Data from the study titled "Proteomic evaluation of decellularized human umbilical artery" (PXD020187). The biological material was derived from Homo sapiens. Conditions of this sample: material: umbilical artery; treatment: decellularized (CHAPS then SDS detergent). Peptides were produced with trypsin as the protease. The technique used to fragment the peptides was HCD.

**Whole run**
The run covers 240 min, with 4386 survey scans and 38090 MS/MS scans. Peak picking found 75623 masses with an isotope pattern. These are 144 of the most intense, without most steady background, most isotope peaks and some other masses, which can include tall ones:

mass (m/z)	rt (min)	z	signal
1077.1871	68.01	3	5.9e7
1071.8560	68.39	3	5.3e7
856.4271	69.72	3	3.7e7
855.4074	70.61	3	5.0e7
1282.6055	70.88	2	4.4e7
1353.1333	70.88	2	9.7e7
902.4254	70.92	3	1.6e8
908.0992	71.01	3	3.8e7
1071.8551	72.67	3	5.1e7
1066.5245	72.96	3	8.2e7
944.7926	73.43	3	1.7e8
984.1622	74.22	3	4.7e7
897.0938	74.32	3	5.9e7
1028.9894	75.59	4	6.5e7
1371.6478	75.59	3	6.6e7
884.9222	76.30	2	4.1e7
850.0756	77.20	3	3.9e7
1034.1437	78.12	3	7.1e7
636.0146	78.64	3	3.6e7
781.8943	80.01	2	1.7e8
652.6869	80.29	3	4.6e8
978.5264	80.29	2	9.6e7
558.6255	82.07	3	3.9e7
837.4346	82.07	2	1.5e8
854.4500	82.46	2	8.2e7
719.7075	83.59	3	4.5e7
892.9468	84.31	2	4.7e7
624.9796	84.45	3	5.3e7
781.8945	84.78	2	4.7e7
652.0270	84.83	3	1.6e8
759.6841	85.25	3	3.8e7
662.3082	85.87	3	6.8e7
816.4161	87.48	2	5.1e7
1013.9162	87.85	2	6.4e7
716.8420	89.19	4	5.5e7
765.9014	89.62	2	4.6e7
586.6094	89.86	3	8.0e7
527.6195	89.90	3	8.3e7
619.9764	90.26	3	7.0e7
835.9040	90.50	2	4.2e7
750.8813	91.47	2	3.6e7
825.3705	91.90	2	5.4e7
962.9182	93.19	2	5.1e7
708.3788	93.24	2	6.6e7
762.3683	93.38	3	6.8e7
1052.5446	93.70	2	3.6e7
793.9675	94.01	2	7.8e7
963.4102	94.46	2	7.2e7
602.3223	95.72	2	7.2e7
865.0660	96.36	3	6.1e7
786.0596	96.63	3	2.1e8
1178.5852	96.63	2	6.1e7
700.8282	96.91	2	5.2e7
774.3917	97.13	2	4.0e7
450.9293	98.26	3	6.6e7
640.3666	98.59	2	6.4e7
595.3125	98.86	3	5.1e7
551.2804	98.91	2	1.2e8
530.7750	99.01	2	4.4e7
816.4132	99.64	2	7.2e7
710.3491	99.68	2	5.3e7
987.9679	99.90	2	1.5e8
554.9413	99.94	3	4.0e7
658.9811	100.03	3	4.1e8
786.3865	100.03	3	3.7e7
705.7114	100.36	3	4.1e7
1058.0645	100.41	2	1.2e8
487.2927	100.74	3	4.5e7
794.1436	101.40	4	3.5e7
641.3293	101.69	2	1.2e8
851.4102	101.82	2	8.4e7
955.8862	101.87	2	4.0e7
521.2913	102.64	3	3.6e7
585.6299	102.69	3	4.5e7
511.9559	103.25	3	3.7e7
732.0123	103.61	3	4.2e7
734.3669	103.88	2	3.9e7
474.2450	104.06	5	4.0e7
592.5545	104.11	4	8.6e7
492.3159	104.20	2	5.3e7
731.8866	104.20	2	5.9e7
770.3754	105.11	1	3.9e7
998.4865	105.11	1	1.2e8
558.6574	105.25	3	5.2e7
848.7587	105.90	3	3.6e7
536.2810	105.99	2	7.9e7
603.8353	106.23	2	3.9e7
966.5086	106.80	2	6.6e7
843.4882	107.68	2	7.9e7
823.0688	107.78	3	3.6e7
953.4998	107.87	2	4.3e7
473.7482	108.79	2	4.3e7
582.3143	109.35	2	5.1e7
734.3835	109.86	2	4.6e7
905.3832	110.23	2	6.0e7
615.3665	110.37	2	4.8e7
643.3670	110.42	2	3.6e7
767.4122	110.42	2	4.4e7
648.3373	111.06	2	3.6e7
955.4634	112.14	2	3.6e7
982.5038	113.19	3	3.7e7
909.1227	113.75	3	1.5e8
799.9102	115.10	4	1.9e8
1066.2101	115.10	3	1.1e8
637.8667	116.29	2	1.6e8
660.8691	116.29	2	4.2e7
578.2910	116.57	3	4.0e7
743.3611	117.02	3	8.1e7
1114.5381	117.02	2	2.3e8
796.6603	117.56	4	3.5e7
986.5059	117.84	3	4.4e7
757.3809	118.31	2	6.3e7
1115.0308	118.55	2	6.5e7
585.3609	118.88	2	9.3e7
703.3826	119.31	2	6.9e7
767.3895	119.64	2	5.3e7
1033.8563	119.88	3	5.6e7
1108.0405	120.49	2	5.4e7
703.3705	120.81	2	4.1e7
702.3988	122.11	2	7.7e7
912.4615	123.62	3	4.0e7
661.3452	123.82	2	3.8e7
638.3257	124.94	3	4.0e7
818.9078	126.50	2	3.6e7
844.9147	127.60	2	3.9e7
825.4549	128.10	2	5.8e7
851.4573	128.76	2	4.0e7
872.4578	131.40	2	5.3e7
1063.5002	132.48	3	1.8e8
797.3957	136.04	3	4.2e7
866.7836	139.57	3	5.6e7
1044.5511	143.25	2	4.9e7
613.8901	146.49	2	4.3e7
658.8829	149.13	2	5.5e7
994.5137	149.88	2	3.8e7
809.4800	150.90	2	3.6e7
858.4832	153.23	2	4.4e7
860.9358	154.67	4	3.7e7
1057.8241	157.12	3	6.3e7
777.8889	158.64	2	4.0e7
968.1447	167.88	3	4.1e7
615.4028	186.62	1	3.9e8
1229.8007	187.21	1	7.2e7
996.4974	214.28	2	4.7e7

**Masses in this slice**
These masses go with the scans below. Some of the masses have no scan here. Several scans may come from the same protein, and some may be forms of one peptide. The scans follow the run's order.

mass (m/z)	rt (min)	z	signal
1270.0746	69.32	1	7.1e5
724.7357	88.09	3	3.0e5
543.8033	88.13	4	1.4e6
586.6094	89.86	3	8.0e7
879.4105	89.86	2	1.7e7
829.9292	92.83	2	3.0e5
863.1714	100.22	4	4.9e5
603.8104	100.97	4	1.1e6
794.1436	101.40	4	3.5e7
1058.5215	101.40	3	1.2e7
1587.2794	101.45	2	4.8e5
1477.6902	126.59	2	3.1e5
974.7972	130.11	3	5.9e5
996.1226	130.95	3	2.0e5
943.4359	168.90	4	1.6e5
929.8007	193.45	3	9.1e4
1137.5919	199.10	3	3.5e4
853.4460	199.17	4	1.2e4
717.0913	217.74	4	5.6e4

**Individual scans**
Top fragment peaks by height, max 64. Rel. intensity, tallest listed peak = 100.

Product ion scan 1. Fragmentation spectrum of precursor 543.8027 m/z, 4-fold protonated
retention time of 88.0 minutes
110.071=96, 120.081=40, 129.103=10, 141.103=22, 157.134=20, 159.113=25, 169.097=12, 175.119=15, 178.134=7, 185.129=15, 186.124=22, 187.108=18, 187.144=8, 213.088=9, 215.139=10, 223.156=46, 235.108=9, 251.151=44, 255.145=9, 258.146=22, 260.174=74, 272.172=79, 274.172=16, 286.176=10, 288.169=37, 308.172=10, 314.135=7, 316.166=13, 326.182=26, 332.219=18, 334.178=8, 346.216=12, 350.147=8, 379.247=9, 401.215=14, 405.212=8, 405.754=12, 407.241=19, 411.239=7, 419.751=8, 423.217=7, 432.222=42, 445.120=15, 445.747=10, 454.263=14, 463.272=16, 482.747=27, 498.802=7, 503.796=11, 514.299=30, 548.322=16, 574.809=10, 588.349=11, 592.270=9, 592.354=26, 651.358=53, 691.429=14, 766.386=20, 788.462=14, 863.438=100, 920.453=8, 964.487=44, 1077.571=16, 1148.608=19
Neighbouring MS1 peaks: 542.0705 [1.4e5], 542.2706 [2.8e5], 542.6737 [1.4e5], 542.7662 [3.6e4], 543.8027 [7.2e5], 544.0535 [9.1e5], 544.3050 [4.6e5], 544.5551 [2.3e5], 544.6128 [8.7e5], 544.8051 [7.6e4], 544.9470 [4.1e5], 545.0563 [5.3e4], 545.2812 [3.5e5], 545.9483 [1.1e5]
Leading candidate: HLGVK[Carbamidomethyl]VFSVAITPDHLEPR 90%
Identified fragments:
- y1, 175.119
- y2, 272.172
- y3, 401.215
- y4, 514.299
- y5, 651.358
- y5^2, 326.182
- y6, 766.386
- y7, 863.438
- y7^2, 432.222
- y8, 964.487
- y8^2, 482.747
- y9, 1077.571
- y10, 1148.608
- y10^2, 574.809
- b2, 251.151
- b3, 308.172
- b4, 407.241
- b5, 592.354
- b6, 691.429
- b6^2, 346.216
- b7^2, 419.751
- b8^2, 463.272
- b10^2, 548.322
- y2-NH3, 255.145
- y7-H2O^2, 423.217
- b5-NH3^2, 288.169
- b7-NH3^2, 411.239
- b8-H2O^2, 454.263
- b9-H2O^2, 503.796
- a2, 223.156
- a4, 379.247
- int AI-CO, 157.134
- int SV-CO, 159.113
- int SV-H2O, 169.097
- int AI, 185.129
- int SV, 187.108
- int IT-CO, 187.144
- int PD, 213.088
- int IT, 215.139
- int FS, 235.108
- int SVA, 258.146
- int AIT, 286.176
- int TPD, 314.135
- int VFS-H2O, 316.166
- int VFS, 334.178
- int PDH, 350.147
- int FSVA, 405.212
- int PDHLE, 592.270
- immonium H, 110.071
- immonium F, 120.081

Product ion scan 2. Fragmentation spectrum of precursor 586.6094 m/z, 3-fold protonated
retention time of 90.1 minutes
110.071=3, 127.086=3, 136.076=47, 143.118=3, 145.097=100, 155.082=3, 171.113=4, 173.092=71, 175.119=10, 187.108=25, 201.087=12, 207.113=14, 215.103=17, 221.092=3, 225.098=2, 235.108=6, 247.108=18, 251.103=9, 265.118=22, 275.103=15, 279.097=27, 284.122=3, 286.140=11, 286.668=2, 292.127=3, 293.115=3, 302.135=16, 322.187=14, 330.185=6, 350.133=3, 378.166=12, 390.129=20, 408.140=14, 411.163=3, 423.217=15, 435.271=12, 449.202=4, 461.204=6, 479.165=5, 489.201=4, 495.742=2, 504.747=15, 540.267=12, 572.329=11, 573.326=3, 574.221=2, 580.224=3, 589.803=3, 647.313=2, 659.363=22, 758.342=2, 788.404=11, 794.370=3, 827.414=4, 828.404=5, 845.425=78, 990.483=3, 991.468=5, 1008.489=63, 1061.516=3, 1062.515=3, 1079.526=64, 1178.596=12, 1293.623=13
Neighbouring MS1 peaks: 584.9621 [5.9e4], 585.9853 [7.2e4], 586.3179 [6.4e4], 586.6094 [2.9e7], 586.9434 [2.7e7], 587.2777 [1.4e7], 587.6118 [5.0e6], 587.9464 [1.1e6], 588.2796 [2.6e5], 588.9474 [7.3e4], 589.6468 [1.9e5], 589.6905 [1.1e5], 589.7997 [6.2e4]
Leading candidate: TAEYDVAYGESHLFR 99%
Identified fragments:
- y1, 175.119
- y2, 322.187
- y3, 435.271
- y4, 572.329
- y4^2, 286.668
- y5, 659.363
- y5^2, 330.185
- y6, 788.404
- y7, 845.425
- y7^2, 423.217
- y8, 1008.489
- y8^2, 504.747
- y9, 1079.526
- y9^2, 540.267
- y10, 1178.596
- y10^2, 589.803
- y11, 1293.623
- y11^2, 647.313
- b2, 173.092
- b3, 302.135
- b5, 580.224
- y7-H2O, 827.414
- y7-NH3, 828.404
- y8-H2O, 990.483
- y8-NH3, 991.468
- y8-H2O^2, 495.742
- y9-H2O, 1061.516
- b2-H2O, 155.082
- b3-H2O, 284.122
- a2, 145.097
- int VA-CO, 143.118
- int VA, 171.113
- int DV-CO, 187.108
- int AE, 201.087
- int AY-CO, 207.113
- int DV, 215.103
- int YG, 221.092
- int SH, 225.098
- int AY, 235.108
- int YD-CO, 251.103
- int EY-CO, 265.118
- int EY-H2O, 275.103
- int YD, 279.097
- int DVA, 286.140
- int AYG, 292.127
- int EY, 293.115
- int YGE, 350.133
- int YDV, 378.166
- int EYD-H2O, 390.129
- int EYD, 408.140
- int GESH, 411.163
- int YDVA, 449.202
- immonium H, 110.071
- immonium Y, 136.076
- y4 iso1, 573.326
- y9-H2O iso1, 1062.515

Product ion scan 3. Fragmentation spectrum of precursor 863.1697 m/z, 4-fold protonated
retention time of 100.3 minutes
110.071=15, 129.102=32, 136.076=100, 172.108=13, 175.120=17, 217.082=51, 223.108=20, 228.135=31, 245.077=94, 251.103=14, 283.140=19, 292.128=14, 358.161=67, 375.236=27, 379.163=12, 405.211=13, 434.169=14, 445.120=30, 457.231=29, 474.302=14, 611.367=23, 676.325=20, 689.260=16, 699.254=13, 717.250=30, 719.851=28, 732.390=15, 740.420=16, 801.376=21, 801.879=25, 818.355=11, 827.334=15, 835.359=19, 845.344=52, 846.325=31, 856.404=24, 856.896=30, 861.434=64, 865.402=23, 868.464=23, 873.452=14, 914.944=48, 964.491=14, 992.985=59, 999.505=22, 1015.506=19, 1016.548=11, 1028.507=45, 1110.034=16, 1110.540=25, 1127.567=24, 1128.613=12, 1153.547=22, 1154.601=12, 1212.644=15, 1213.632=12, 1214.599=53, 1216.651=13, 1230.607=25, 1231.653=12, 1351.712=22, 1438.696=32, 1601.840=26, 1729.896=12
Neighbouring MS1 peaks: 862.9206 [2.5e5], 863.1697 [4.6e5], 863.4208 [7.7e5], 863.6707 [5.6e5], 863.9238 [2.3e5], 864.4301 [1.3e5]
Leading candidate: DELVKFEPGQSYAGVVQYSHSQMQEHVSLR selected as M+1 90%
Identified fragments:
- y1, 175.120
- y3, 375.236
- y4, 474.302
- y5, 611.367
- y6, 740.420
- y7, 868.464
- y8, 999.505
- y9, 1127.567
- y10, 1214.599
- y11^2, 676.325
- y12, 1438.696
- y12^2, 719.851
- y13^2, 801.376
- y14^2, 865.402
- y15^2, 914.944
- y16^2, 964.491
- y17^2, 992.985
- y18^2, 1028.507
- y19^2, 1110.034
- y20^2, 1153.547
- b2, 245.077
- b3, 358.161
- b4, 457.231
- b6, 732.390
- b7, 861.434
- b9, 1015.506
- b11, 1230.607
- y9-NH3, 1110.540
- y14-H2O^2, 856.404
- y14-NH3^2, 856.896
- b15-H2O^2, 801.879
- a2, 217.082
- int SY-CO, 223.108
- int VQ, 228.135
- int SY, 251.103
- int PGQ, 283.140
- int QY, 292.128
- int QSY, 379.163
- int KFE, 405.211
- immonium H, 110.071
- immonium Y, 136.076

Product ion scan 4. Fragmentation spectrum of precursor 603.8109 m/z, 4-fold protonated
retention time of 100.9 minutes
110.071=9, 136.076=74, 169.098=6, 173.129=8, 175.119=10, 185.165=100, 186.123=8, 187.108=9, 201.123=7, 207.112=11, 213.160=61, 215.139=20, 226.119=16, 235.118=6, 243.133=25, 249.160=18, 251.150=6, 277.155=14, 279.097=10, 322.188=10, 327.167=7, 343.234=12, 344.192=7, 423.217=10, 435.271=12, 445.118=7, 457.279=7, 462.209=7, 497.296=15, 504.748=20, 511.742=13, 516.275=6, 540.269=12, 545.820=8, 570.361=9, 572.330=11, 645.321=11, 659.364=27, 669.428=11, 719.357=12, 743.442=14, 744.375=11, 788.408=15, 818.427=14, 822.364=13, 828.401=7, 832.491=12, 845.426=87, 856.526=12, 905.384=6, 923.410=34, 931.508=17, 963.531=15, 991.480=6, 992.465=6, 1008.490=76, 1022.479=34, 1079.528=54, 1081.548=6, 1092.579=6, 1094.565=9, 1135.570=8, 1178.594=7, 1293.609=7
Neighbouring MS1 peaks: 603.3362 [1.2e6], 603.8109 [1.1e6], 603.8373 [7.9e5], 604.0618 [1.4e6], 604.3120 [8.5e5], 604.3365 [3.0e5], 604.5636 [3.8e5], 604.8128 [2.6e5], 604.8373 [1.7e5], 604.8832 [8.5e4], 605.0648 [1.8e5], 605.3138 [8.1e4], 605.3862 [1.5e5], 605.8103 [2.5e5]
Against scan 2, the neutral mass is about 654.41 Da heavier. The peaks in common include scan 2's y6, y7, y7^2, y8, y8^2, y9, y9^2 and y10.
Leading candidate: VLVTGK[Carbamidomethyl]TAEYDVAYGESHLFR 70%
Identified fragments:
- y1, 175.119
- y2, 322.188
- y3, 435.271
- y4, 572.330
- y5, 659.364
- y6, 788.408
- y7, 845.426
- y7^2, 423.217
- y8, 1008.490
- y8^2, 504.748
- y9, 1079.528
- y9^2, 540.269
- y10, 1178.594
- b2, 213.160
- y7-NH3, 828.401
- a2, 185.165
- int VT-CO, 173.129
- int VT, 201.123
- int HL, 251.150
- int YD, 279.097
- int TGK[Carbamidomethyl], 344.192
- immonium H, 110.071
- immonium Y, 136.076

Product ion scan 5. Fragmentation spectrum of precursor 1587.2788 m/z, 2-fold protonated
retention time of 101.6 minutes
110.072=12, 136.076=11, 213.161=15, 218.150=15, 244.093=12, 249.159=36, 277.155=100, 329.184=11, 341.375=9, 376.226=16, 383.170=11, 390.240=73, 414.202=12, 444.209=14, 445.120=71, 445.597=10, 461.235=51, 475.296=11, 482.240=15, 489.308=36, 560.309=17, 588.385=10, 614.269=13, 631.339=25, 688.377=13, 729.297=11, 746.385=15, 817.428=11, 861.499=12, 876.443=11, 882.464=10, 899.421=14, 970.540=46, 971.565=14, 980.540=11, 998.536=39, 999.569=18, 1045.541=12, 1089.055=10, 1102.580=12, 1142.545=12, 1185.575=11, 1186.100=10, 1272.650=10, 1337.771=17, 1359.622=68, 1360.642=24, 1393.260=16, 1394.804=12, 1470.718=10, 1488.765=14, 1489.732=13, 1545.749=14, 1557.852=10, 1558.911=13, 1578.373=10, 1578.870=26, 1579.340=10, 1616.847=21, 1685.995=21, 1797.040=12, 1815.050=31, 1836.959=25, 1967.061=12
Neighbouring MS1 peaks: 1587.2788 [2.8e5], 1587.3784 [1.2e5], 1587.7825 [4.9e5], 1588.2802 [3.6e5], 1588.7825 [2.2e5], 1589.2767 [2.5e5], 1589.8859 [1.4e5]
Leading candidate: YLIVVTDGHPLEGYKEPC[Carbamidomethyl]GGLEDAVNEAK 99%
Identified fragments:
- y2, 218.150
- y4, 461.235
- y5, 560.309
- y6, 631.339
- y7, 746.385
- y10, 1045.541
- y11, 1102.580
- y13, 1359.622
- y22^2, 1185.575
- b2, 277.155
- b3, 390.240
- b4, 489.308
- b5, 588.385
- b8, 861.499
- b9, 998.536
- b12, 1337.771
- b14, 1557.852
- y3-H2O, 329.184
- y4-NH3, 444.209
- y14-H2O, 1470.718
- b9-H2O, 980.540
- b16-NH3^2, 899.421
- a2, 249.159
- a9, 970.540
- int IV, 213.161
- int NE, 244.093
- int AVNE, 414.202
- int PC[Carbamidomethyl]GGLE, 614.269
- int PLEGYK, 688.377
- immonium H, 110.072
- immonium Y, 136.076
- y13 iso1, 1360.642

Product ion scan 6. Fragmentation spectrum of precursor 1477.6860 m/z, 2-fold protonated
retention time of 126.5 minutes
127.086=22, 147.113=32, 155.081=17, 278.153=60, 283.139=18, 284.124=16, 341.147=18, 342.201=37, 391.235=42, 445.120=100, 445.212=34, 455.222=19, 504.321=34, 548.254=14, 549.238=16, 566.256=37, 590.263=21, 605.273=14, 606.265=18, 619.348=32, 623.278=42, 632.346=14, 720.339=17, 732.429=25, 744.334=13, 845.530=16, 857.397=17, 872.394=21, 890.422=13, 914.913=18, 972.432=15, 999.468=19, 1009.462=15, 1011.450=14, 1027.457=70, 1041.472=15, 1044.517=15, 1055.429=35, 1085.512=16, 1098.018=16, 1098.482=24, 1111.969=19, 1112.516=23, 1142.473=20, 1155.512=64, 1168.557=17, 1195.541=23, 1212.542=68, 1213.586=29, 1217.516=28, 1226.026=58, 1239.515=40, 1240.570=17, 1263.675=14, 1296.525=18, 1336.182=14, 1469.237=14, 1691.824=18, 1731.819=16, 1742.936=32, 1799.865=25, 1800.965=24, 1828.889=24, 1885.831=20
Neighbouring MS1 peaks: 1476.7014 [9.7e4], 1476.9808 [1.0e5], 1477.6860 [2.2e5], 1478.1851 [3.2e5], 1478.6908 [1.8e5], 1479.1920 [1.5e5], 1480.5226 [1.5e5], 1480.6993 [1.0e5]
Leading candidate: GPEGPQGPP[Oxidation]GHQGPP[Oxidation]GPDEC[Carbamidomethyl]EILDIIMK 60%
Identified fragments:
- y1, 147.113
- y2, 278.153
- y3, 391.235
- y4, 504.321
- y5, 619.348
- y6, 732.429
- y7, 845.530
- y16, 1799.865
- b2, 155.081
- b3, 284.124
- b4, 341.147
- b6, 566.256
- b7, 623.278
- b8, 720.339
- b11, 1027.457
- b12, 1155.512
- b13, 1212.542
- b21^2, 1055.429
- b22^2, 1111.969
- b24^2, 1226.026
- b6-H2O, 548.254
- b6-NH3, 549.238
- b7-H2O, 605.273
- b7-NH3, 606.265
- b10-H2O, 872.394
- b11-H2O, 1009.462
- b24-NH3^2, 1217.516
- a2, 127.086
- a11, 999.468
- int GPQ, 283.139
- int ILD, 342.201
- int PP[Oxidation]GHQG, 590.263

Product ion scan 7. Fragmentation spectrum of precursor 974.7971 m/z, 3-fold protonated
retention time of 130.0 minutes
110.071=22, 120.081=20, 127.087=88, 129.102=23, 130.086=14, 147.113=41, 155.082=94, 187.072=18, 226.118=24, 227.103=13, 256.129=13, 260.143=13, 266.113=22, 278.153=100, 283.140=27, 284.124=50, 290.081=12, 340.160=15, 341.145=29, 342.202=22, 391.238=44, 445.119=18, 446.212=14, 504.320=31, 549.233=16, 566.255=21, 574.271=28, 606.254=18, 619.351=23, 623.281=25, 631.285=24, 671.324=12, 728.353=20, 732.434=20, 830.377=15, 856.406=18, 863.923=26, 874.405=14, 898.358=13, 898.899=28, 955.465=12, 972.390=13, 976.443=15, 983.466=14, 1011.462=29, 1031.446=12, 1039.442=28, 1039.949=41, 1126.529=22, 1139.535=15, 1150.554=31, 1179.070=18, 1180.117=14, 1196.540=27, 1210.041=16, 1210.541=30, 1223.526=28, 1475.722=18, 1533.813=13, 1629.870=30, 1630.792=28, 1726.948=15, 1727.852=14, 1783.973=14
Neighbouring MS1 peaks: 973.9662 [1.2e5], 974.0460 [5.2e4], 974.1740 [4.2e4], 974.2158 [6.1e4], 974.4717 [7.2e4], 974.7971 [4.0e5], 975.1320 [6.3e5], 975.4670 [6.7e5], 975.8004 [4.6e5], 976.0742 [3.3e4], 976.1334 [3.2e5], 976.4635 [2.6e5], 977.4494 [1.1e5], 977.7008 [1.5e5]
Leading candidate: GPEGPQGPPGHQGPPGPDEC[Carbamidomethyl]EILDIIMK 99%
Identified fragments:
- y1, 147.113
- y2, 278.153
- y3, 391.238
- y4, 504.320
- y5, 619.351
- y6, 732.434
- y12, 1475.722
- y15^2, 863.923
- y21^2, 1150.554
- y22^2, 1179.070
- b2, 155.082
- b3, 284.124
- b4, 341.145
- b6, 566.255
- b7, 623.281
- b10, 874.405
- b11, 1011.462
- b12, 1139.535
- b13, 1196.540
- b18^2, 830.377
- b21^2, 1039.442
- b24^2, 1210.041
- y1-H2O, 129.102
- y1-NH3, 130.086
- y2-H2O, 260.143
- b3-H2O, 266.113
- b6-NH3, 549.233
- b7-NH3, 606.254
- b10-H2O, 856.406
- a2, 127.087
- a3, 256.129
- a11, 983.466
- int EG, 187.072
- int PQ, 226.118
- int PE, 227.103
- int GPQ, 283.140
- int EC[Carbamidomethyl], 290.081
- int GPQG, 340.160
- int ILD, 342.202
- int PPGHQG, 574.271
- immonium H, 110.071
- b21^2 iso1, 1039.949
- b24^2 iso1, 1210.541

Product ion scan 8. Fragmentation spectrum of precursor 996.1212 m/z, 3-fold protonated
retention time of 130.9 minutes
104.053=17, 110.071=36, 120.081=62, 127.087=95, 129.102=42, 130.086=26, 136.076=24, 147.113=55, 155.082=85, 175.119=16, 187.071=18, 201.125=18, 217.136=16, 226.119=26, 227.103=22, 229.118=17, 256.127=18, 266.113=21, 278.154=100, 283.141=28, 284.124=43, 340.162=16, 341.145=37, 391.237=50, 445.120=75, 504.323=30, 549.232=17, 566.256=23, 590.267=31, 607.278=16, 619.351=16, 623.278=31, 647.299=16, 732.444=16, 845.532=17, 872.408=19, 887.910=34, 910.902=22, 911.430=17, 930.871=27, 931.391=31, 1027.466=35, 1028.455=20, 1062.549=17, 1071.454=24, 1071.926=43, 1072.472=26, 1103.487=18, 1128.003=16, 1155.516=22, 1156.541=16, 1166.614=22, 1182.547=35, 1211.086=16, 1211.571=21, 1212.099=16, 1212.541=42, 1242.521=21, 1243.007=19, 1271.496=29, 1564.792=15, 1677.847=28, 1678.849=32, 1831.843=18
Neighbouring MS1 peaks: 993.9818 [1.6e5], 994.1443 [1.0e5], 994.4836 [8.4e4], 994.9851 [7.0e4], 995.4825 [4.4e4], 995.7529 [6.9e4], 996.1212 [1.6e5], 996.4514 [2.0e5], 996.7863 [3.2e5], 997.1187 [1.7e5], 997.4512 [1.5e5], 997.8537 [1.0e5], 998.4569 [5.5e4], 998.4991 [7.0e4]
Against scan 7, the neutral mass is about 63.97 Da heavier. The peaks in common include that scan's b6, b7, y1, y2, y3, y4, y5 and y6. Shifted by that mass, divided by the ion's charge: that scan's y21^2 to 1182.547.
Leading candidate: GPEGPQGPP[Oxidation]GHQGP[Oxidation]P[Oxidation]GP[Oxidation]DEC[Carbamidomethyl]EILDIIMK 70%
Identified fragments:
- y1, 147.113
- y2, 278.154
- y3, 391.237
- y4, 504.323
- y5, 619.351
- y6, 732.444
- y15^2, 887.910
- y16, 1831.843
- y21^2, 1182.547
- b2, 155.082
- b3, 284.124
- b4, 341.145
- b6, 566.256
- b7, 623.278
- b11, 1027.466
- b12, 1155.516
- b13, 1212.541
- y1-H2O, 129.102
- y1-NH3, 130.086
- b3-H2O, 266.113
- b6-NH3, 549.232
- a2, 127.087
- a3, 256.127
- int EG, 187.071
- int LD-CO, 201.125
- int PQ, 226.119
- int PE, 227.103
- int LD, 229.118
- int GPQ, 283.141
- int GPQG, 340.162
- int PP[Oxidation]GHQG, 590.267
- immonium M, 104.053
- immonium H, 110.071
- b11 iso1, 1028.455

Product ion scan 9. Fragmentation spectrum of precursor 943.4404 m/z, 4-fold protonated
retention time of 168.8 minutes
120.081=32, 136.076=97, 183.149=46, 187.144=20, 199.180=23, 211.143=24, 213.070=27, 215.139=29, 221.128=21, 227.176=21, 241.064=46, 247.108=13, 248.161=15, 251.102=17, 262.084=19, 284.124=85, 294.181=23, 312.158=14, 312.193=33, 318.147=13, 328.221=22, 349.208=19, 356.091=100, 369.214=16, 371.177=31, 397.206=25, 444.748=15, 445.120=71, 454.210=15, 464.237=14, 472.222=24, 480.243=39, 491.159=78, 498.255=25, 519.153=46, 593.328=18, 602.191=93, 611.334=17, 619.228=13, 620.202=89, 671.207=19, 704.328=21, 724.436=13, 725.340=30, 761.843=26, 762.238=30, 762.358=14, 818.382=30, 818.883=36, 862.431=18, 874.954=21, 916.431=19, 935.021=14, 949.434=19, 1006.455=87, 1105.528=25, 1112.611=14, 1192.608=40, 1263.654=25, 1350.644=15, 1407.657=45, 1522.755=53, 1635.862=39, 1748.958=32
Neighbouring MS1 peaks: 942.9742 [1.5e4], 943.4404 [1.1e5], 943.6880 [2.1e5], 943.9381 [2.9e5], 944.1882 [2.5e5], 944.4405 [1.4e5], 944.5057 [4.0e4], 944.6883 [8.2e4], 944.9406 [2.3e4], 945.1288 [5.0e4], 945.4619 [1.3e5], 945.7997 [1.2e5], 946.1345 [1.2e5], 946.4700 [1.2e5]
Leading candidate: C[Pyro-carbamidomethyl]PDYTC[Carbamidomethyl]PITFSSPADITILLDGSASVGSHNFDTTK 75%
Identified fragments:
- y2, 248.161
- y3, 349.208
- y4, 464.237
- y6, 725.340
- y8, 949.434
- y9, 1006.455
- y10, 1105.528
- y13, 1350.644
- y14, 1407.657
- y14^2, 704.328
- y15^2, 761.843
- y16^2, 818.382
- b2, 241.064
- b3, 356.091
- b4, 519.153
- b5, 620.202
- b5-H2O, 602.191
- a2, 213.070
- a4, 491.159
- int PI-CO, 183.149
- int IT-CO, 187.144
- int IL-CO, 199.180
- int PI, 211.143
- int IT, 215.139
- int IL, 227.176
- int TC[Carbamidomethyl], 262.084
- int PAD, 284.124
- int PIT-H2O, 294.181
- int PIT, 312.193
- int ITI, 328.221
- int C[Carbamidomethyl]PI, 371.177
- int PADI, 397.206
- int TC[Carbamidomethyl]PI, 472.222
- int PADIT, 498.255
- int PADITI, 611.334
- immonium F, 120.081
- immonium Y, 136.076
- y16^2 iso1, 818.883

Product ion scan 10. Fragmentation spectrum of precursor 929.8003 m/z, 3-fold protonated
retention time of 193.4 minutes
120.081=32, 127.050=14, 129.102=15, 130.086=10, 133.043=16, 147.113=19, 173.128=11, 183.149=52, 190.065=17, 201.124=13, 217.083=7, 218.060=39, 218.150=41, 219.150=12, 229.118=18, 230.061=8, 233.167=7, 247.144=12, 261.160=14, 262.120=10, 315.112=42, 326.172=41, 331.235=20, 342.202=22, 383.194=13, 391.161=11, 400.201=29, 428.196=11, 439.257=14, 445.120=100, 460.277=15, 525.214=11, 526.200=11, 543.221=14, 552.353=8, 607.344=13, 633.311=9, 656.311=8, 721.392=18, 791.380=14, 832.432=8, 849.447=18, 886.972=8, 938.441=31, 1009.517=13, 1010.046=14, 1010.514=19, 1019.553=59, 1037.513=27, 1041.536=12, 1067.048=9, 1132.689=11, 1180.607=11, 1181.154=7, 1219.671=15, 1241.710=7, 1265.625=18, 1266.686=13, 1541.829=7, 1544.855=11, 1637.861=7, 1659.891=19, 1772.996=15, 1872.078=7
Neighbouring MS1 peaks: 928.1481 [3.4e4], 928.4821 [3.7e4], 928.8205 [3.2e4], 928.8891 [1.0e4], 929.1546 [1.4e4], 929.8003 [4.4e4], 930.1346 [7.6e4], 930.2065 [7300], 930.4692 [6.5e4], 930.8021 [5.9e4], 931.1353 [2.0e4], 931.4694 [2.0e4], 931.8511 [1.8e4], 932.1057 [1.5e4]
Leading candidate: none found

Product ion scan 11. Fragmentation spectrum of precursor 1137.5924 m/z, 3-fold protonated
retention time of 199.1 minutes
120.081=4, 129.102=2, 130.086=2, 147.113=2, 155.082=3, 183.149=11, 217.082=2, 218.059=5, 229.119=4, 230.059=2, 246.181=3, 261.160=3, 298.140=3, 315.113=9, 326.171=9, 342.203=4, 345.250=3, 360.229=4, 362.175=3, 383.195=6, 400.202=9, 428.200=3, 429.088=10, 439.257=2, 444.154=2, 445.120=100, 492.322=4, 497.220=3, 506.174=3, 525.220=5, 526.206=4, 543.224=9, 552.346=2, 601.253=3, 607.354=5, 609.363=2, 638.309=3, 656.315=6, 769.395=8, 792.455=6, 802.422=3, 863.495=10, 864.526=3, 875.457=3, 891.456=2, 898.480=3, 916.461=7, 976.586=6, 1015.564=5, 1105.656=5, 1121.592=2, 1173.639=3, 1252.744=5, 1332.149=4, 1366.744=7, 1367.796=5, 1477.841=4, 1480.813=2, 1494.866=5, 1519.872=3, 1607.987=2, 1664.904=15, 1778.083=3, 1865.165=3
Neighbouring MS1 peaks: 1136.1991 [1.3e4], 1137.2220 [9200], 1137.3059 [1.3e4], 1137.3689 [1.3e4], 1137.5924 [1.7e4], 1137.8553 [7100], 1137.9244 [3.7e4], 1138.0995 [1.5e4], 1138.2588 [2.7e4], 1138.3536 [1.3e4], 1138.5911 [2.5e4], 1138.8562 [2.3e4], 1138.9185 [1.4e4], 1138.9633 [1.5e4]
Leading candidate: C[Carbamidomethyl]GPIDLLFVLDSSESIGLQNFEIAK[Carbamidomethyl]DFVVK 90%
Identified fragments:
- y1, 147.113
- y2, 246.181
- y3, 345.250
- y4, 492.322
- y5, 607.354
- y6, 792.455
- y7, 863.495
- y8, 976.586
- y11, 1366.744
- y14, 1664.904
- b2, 218.059
- b3, 315.113
- b4, 428.200
- b5, 543.224
- b6, 656.315
- b7, 769.395
- b8, 916.461
- y1-H2O, 129.102
- y1-NH3, 130.086
- b5-H2O, 525.220
- b6-H2O, 638.309
- a4, 400.202
- int PID, 326.171
- int IDL, 342.203
- int LFV, 360.229
- int DFV, 362.175
- int GPID, 383.195
- int PIDL, 439.257
- int PIDLL, 552.346
- immonium F, 120.081

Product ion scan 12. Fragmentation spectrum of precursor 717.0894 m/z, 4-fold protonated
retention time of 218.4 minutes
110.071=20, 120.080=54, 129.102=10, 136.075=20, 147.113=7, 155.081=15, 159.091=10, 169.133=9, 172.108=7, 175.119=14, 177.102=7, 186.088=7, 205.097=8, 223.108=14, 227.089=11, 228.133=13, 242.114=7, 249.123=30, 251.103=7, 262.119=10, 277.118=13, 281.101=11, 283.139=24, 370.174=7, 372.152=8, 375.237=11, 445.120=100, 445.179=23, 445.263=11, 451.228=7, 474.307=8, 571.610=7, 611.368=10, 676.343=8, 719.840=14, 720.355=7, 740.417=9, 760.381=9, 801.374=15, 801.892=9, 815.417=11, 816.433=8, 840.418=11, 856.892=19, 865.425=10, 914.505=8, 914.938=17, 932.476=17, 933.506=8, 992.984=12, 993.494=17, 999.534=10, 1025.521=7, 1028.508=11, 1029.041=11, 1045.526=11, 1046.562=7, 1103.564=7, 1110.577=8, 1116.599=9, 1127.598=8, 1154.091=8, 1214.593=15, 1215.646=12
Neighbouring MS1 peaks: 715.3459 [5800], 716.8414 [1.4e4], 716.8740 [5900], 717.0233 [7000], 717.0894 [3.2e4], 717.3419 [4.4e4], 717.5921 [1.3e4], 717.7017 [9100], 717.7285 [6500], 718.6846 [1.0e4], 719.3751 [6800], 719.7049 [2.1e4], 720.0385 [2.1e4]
Leading candidate: FEPGQSYAGVVQYSHSQMQEHVSLR selected as M+1 70%; alternatively FEPGQ[Deamidated]SYAGVVQYSHSQMQEHVSLR 20%
Identified fragments under the best match:
- y1, 175.119
- y3, 375.237
- y4, 474.307
- y5, 611.368
- y6, 740.417
- y8, 999.534
- y9, 1127.598
- y10, 1214.593
- y11^2, 676.343
- y11^3, 451.228
- y12^2, 719.840
- y13^2, 801.374
- y14^2, 865.425
- y15^2, 914.938
- y17^2, 992.984
- y18^2, 1028.508
- b2, 277.118
- y9-NH3, 1110.577
- y14-NH3^2, 856.892
- a2, 249.123
- int PG, 155.081
- int GQ, 186.088
- int SY-CO, 223.108
- int VQ, 228.133
- int SY, 251.103
- int PGQ, 283.139
- int PGQS, 370.174
- immonium H, 110.071
- immonium F, 120.080
- immonium Y, 136.075
- y17^2 iso1, 993.494

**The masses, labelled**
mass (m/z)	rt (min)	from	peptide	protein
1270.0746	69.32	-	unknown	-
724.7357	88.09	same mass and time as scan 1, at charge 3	HLGVK[Carbamidomethyl]VFSVAITPDHLEPR	COL6A1
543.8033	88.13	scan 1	HLGVK[Carbamidomethyl]VFSVAITPDHLEPR	COL6A1
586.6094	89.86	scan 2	TAEYDVAYGESHLFR	COL6A1
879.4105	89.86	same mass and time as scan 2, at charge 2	TAEYDVAYGESHLFR	COL6A1
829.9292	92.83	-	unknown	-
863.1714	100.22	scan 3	DELVKFEPGQSYAGVVQYSHSQMQEHVSLR selected as M+1	COL6A1
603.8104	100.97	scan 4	VLVTGK[Carbamidomethyl]TAEYDVAYGESHLFR (uncertain)	COL6A1, if the peptide is right
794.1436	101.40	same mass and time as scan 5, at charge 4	YLIVVTDGHPLEGYKEPC[Carbamidomethyl]GGLEDAVNEAK	COL6A1
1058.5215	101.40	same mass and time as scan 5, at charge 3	YLIVVTDGHPLEGYKEPC[Carbamidomethyl]GGLEDAVNEAK	COL6A1
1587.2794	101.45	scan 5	YLIVVTDGHPLEGYKEPC[Carbamidomethyl]GGLEDAVNEAK	COL6A1
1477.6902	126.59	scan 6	GPEGPQGPP[Oxidation]GHQGPP[Oxidation]GPDEC[Carbamidomethyl]EILDIIMK (uncertain)	COL6A1, if the peptide is right
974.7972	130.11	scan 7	GPEGPQGPPGHQGPPGPDEC[Carbamidomethyl]EILDIIMK	COL6A1
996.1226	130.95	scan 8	GPEGPQGPP[Oxidation]GHQGP[Oxidation]P[Oxidation]GP[Oxidation]DEC[Carbamidomethyl]EILDIIMK (uncertain)	COL6A1, if the peptide is right
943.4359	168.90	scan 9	C[Pyro-carbamidomethyl]PDYTC[Carbamidomethyl]PITFSSPADITILLDGSASVGSHNFDTTK (uncertain)	COL6A1, if the peptide is right
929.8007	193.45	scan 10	unknown	-
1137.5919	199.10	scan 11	C[Carbamidomethyl]GPIDLLFVLDSSESIGLQNFEIAK[Carbamidomethyl]DFVVK	COL6A1
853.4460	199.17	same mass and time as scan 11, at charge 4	C[Carbamidomethyl]GPIDLLFVLDSSESIGLQNFEIAK[Carbamidomethyl]DFVVK	COL6A1
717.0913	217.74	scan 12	FEPGQSYAGVVQYSHSQMQEHVSLR selected as M+1 (modification uncertain)	COL6A1

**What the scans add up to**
- Scans 1, 2, 3, 5, 7, 11 and 12: 7 peptides of Collagen alpha-1(VI) chain (COL6A1, P12109). These scans cover residues 152-199, 575-602, 611-640, 648-677 and 991-1005 of its 1028 residues. Scans 4, 6, 8 and 9 may belong here too.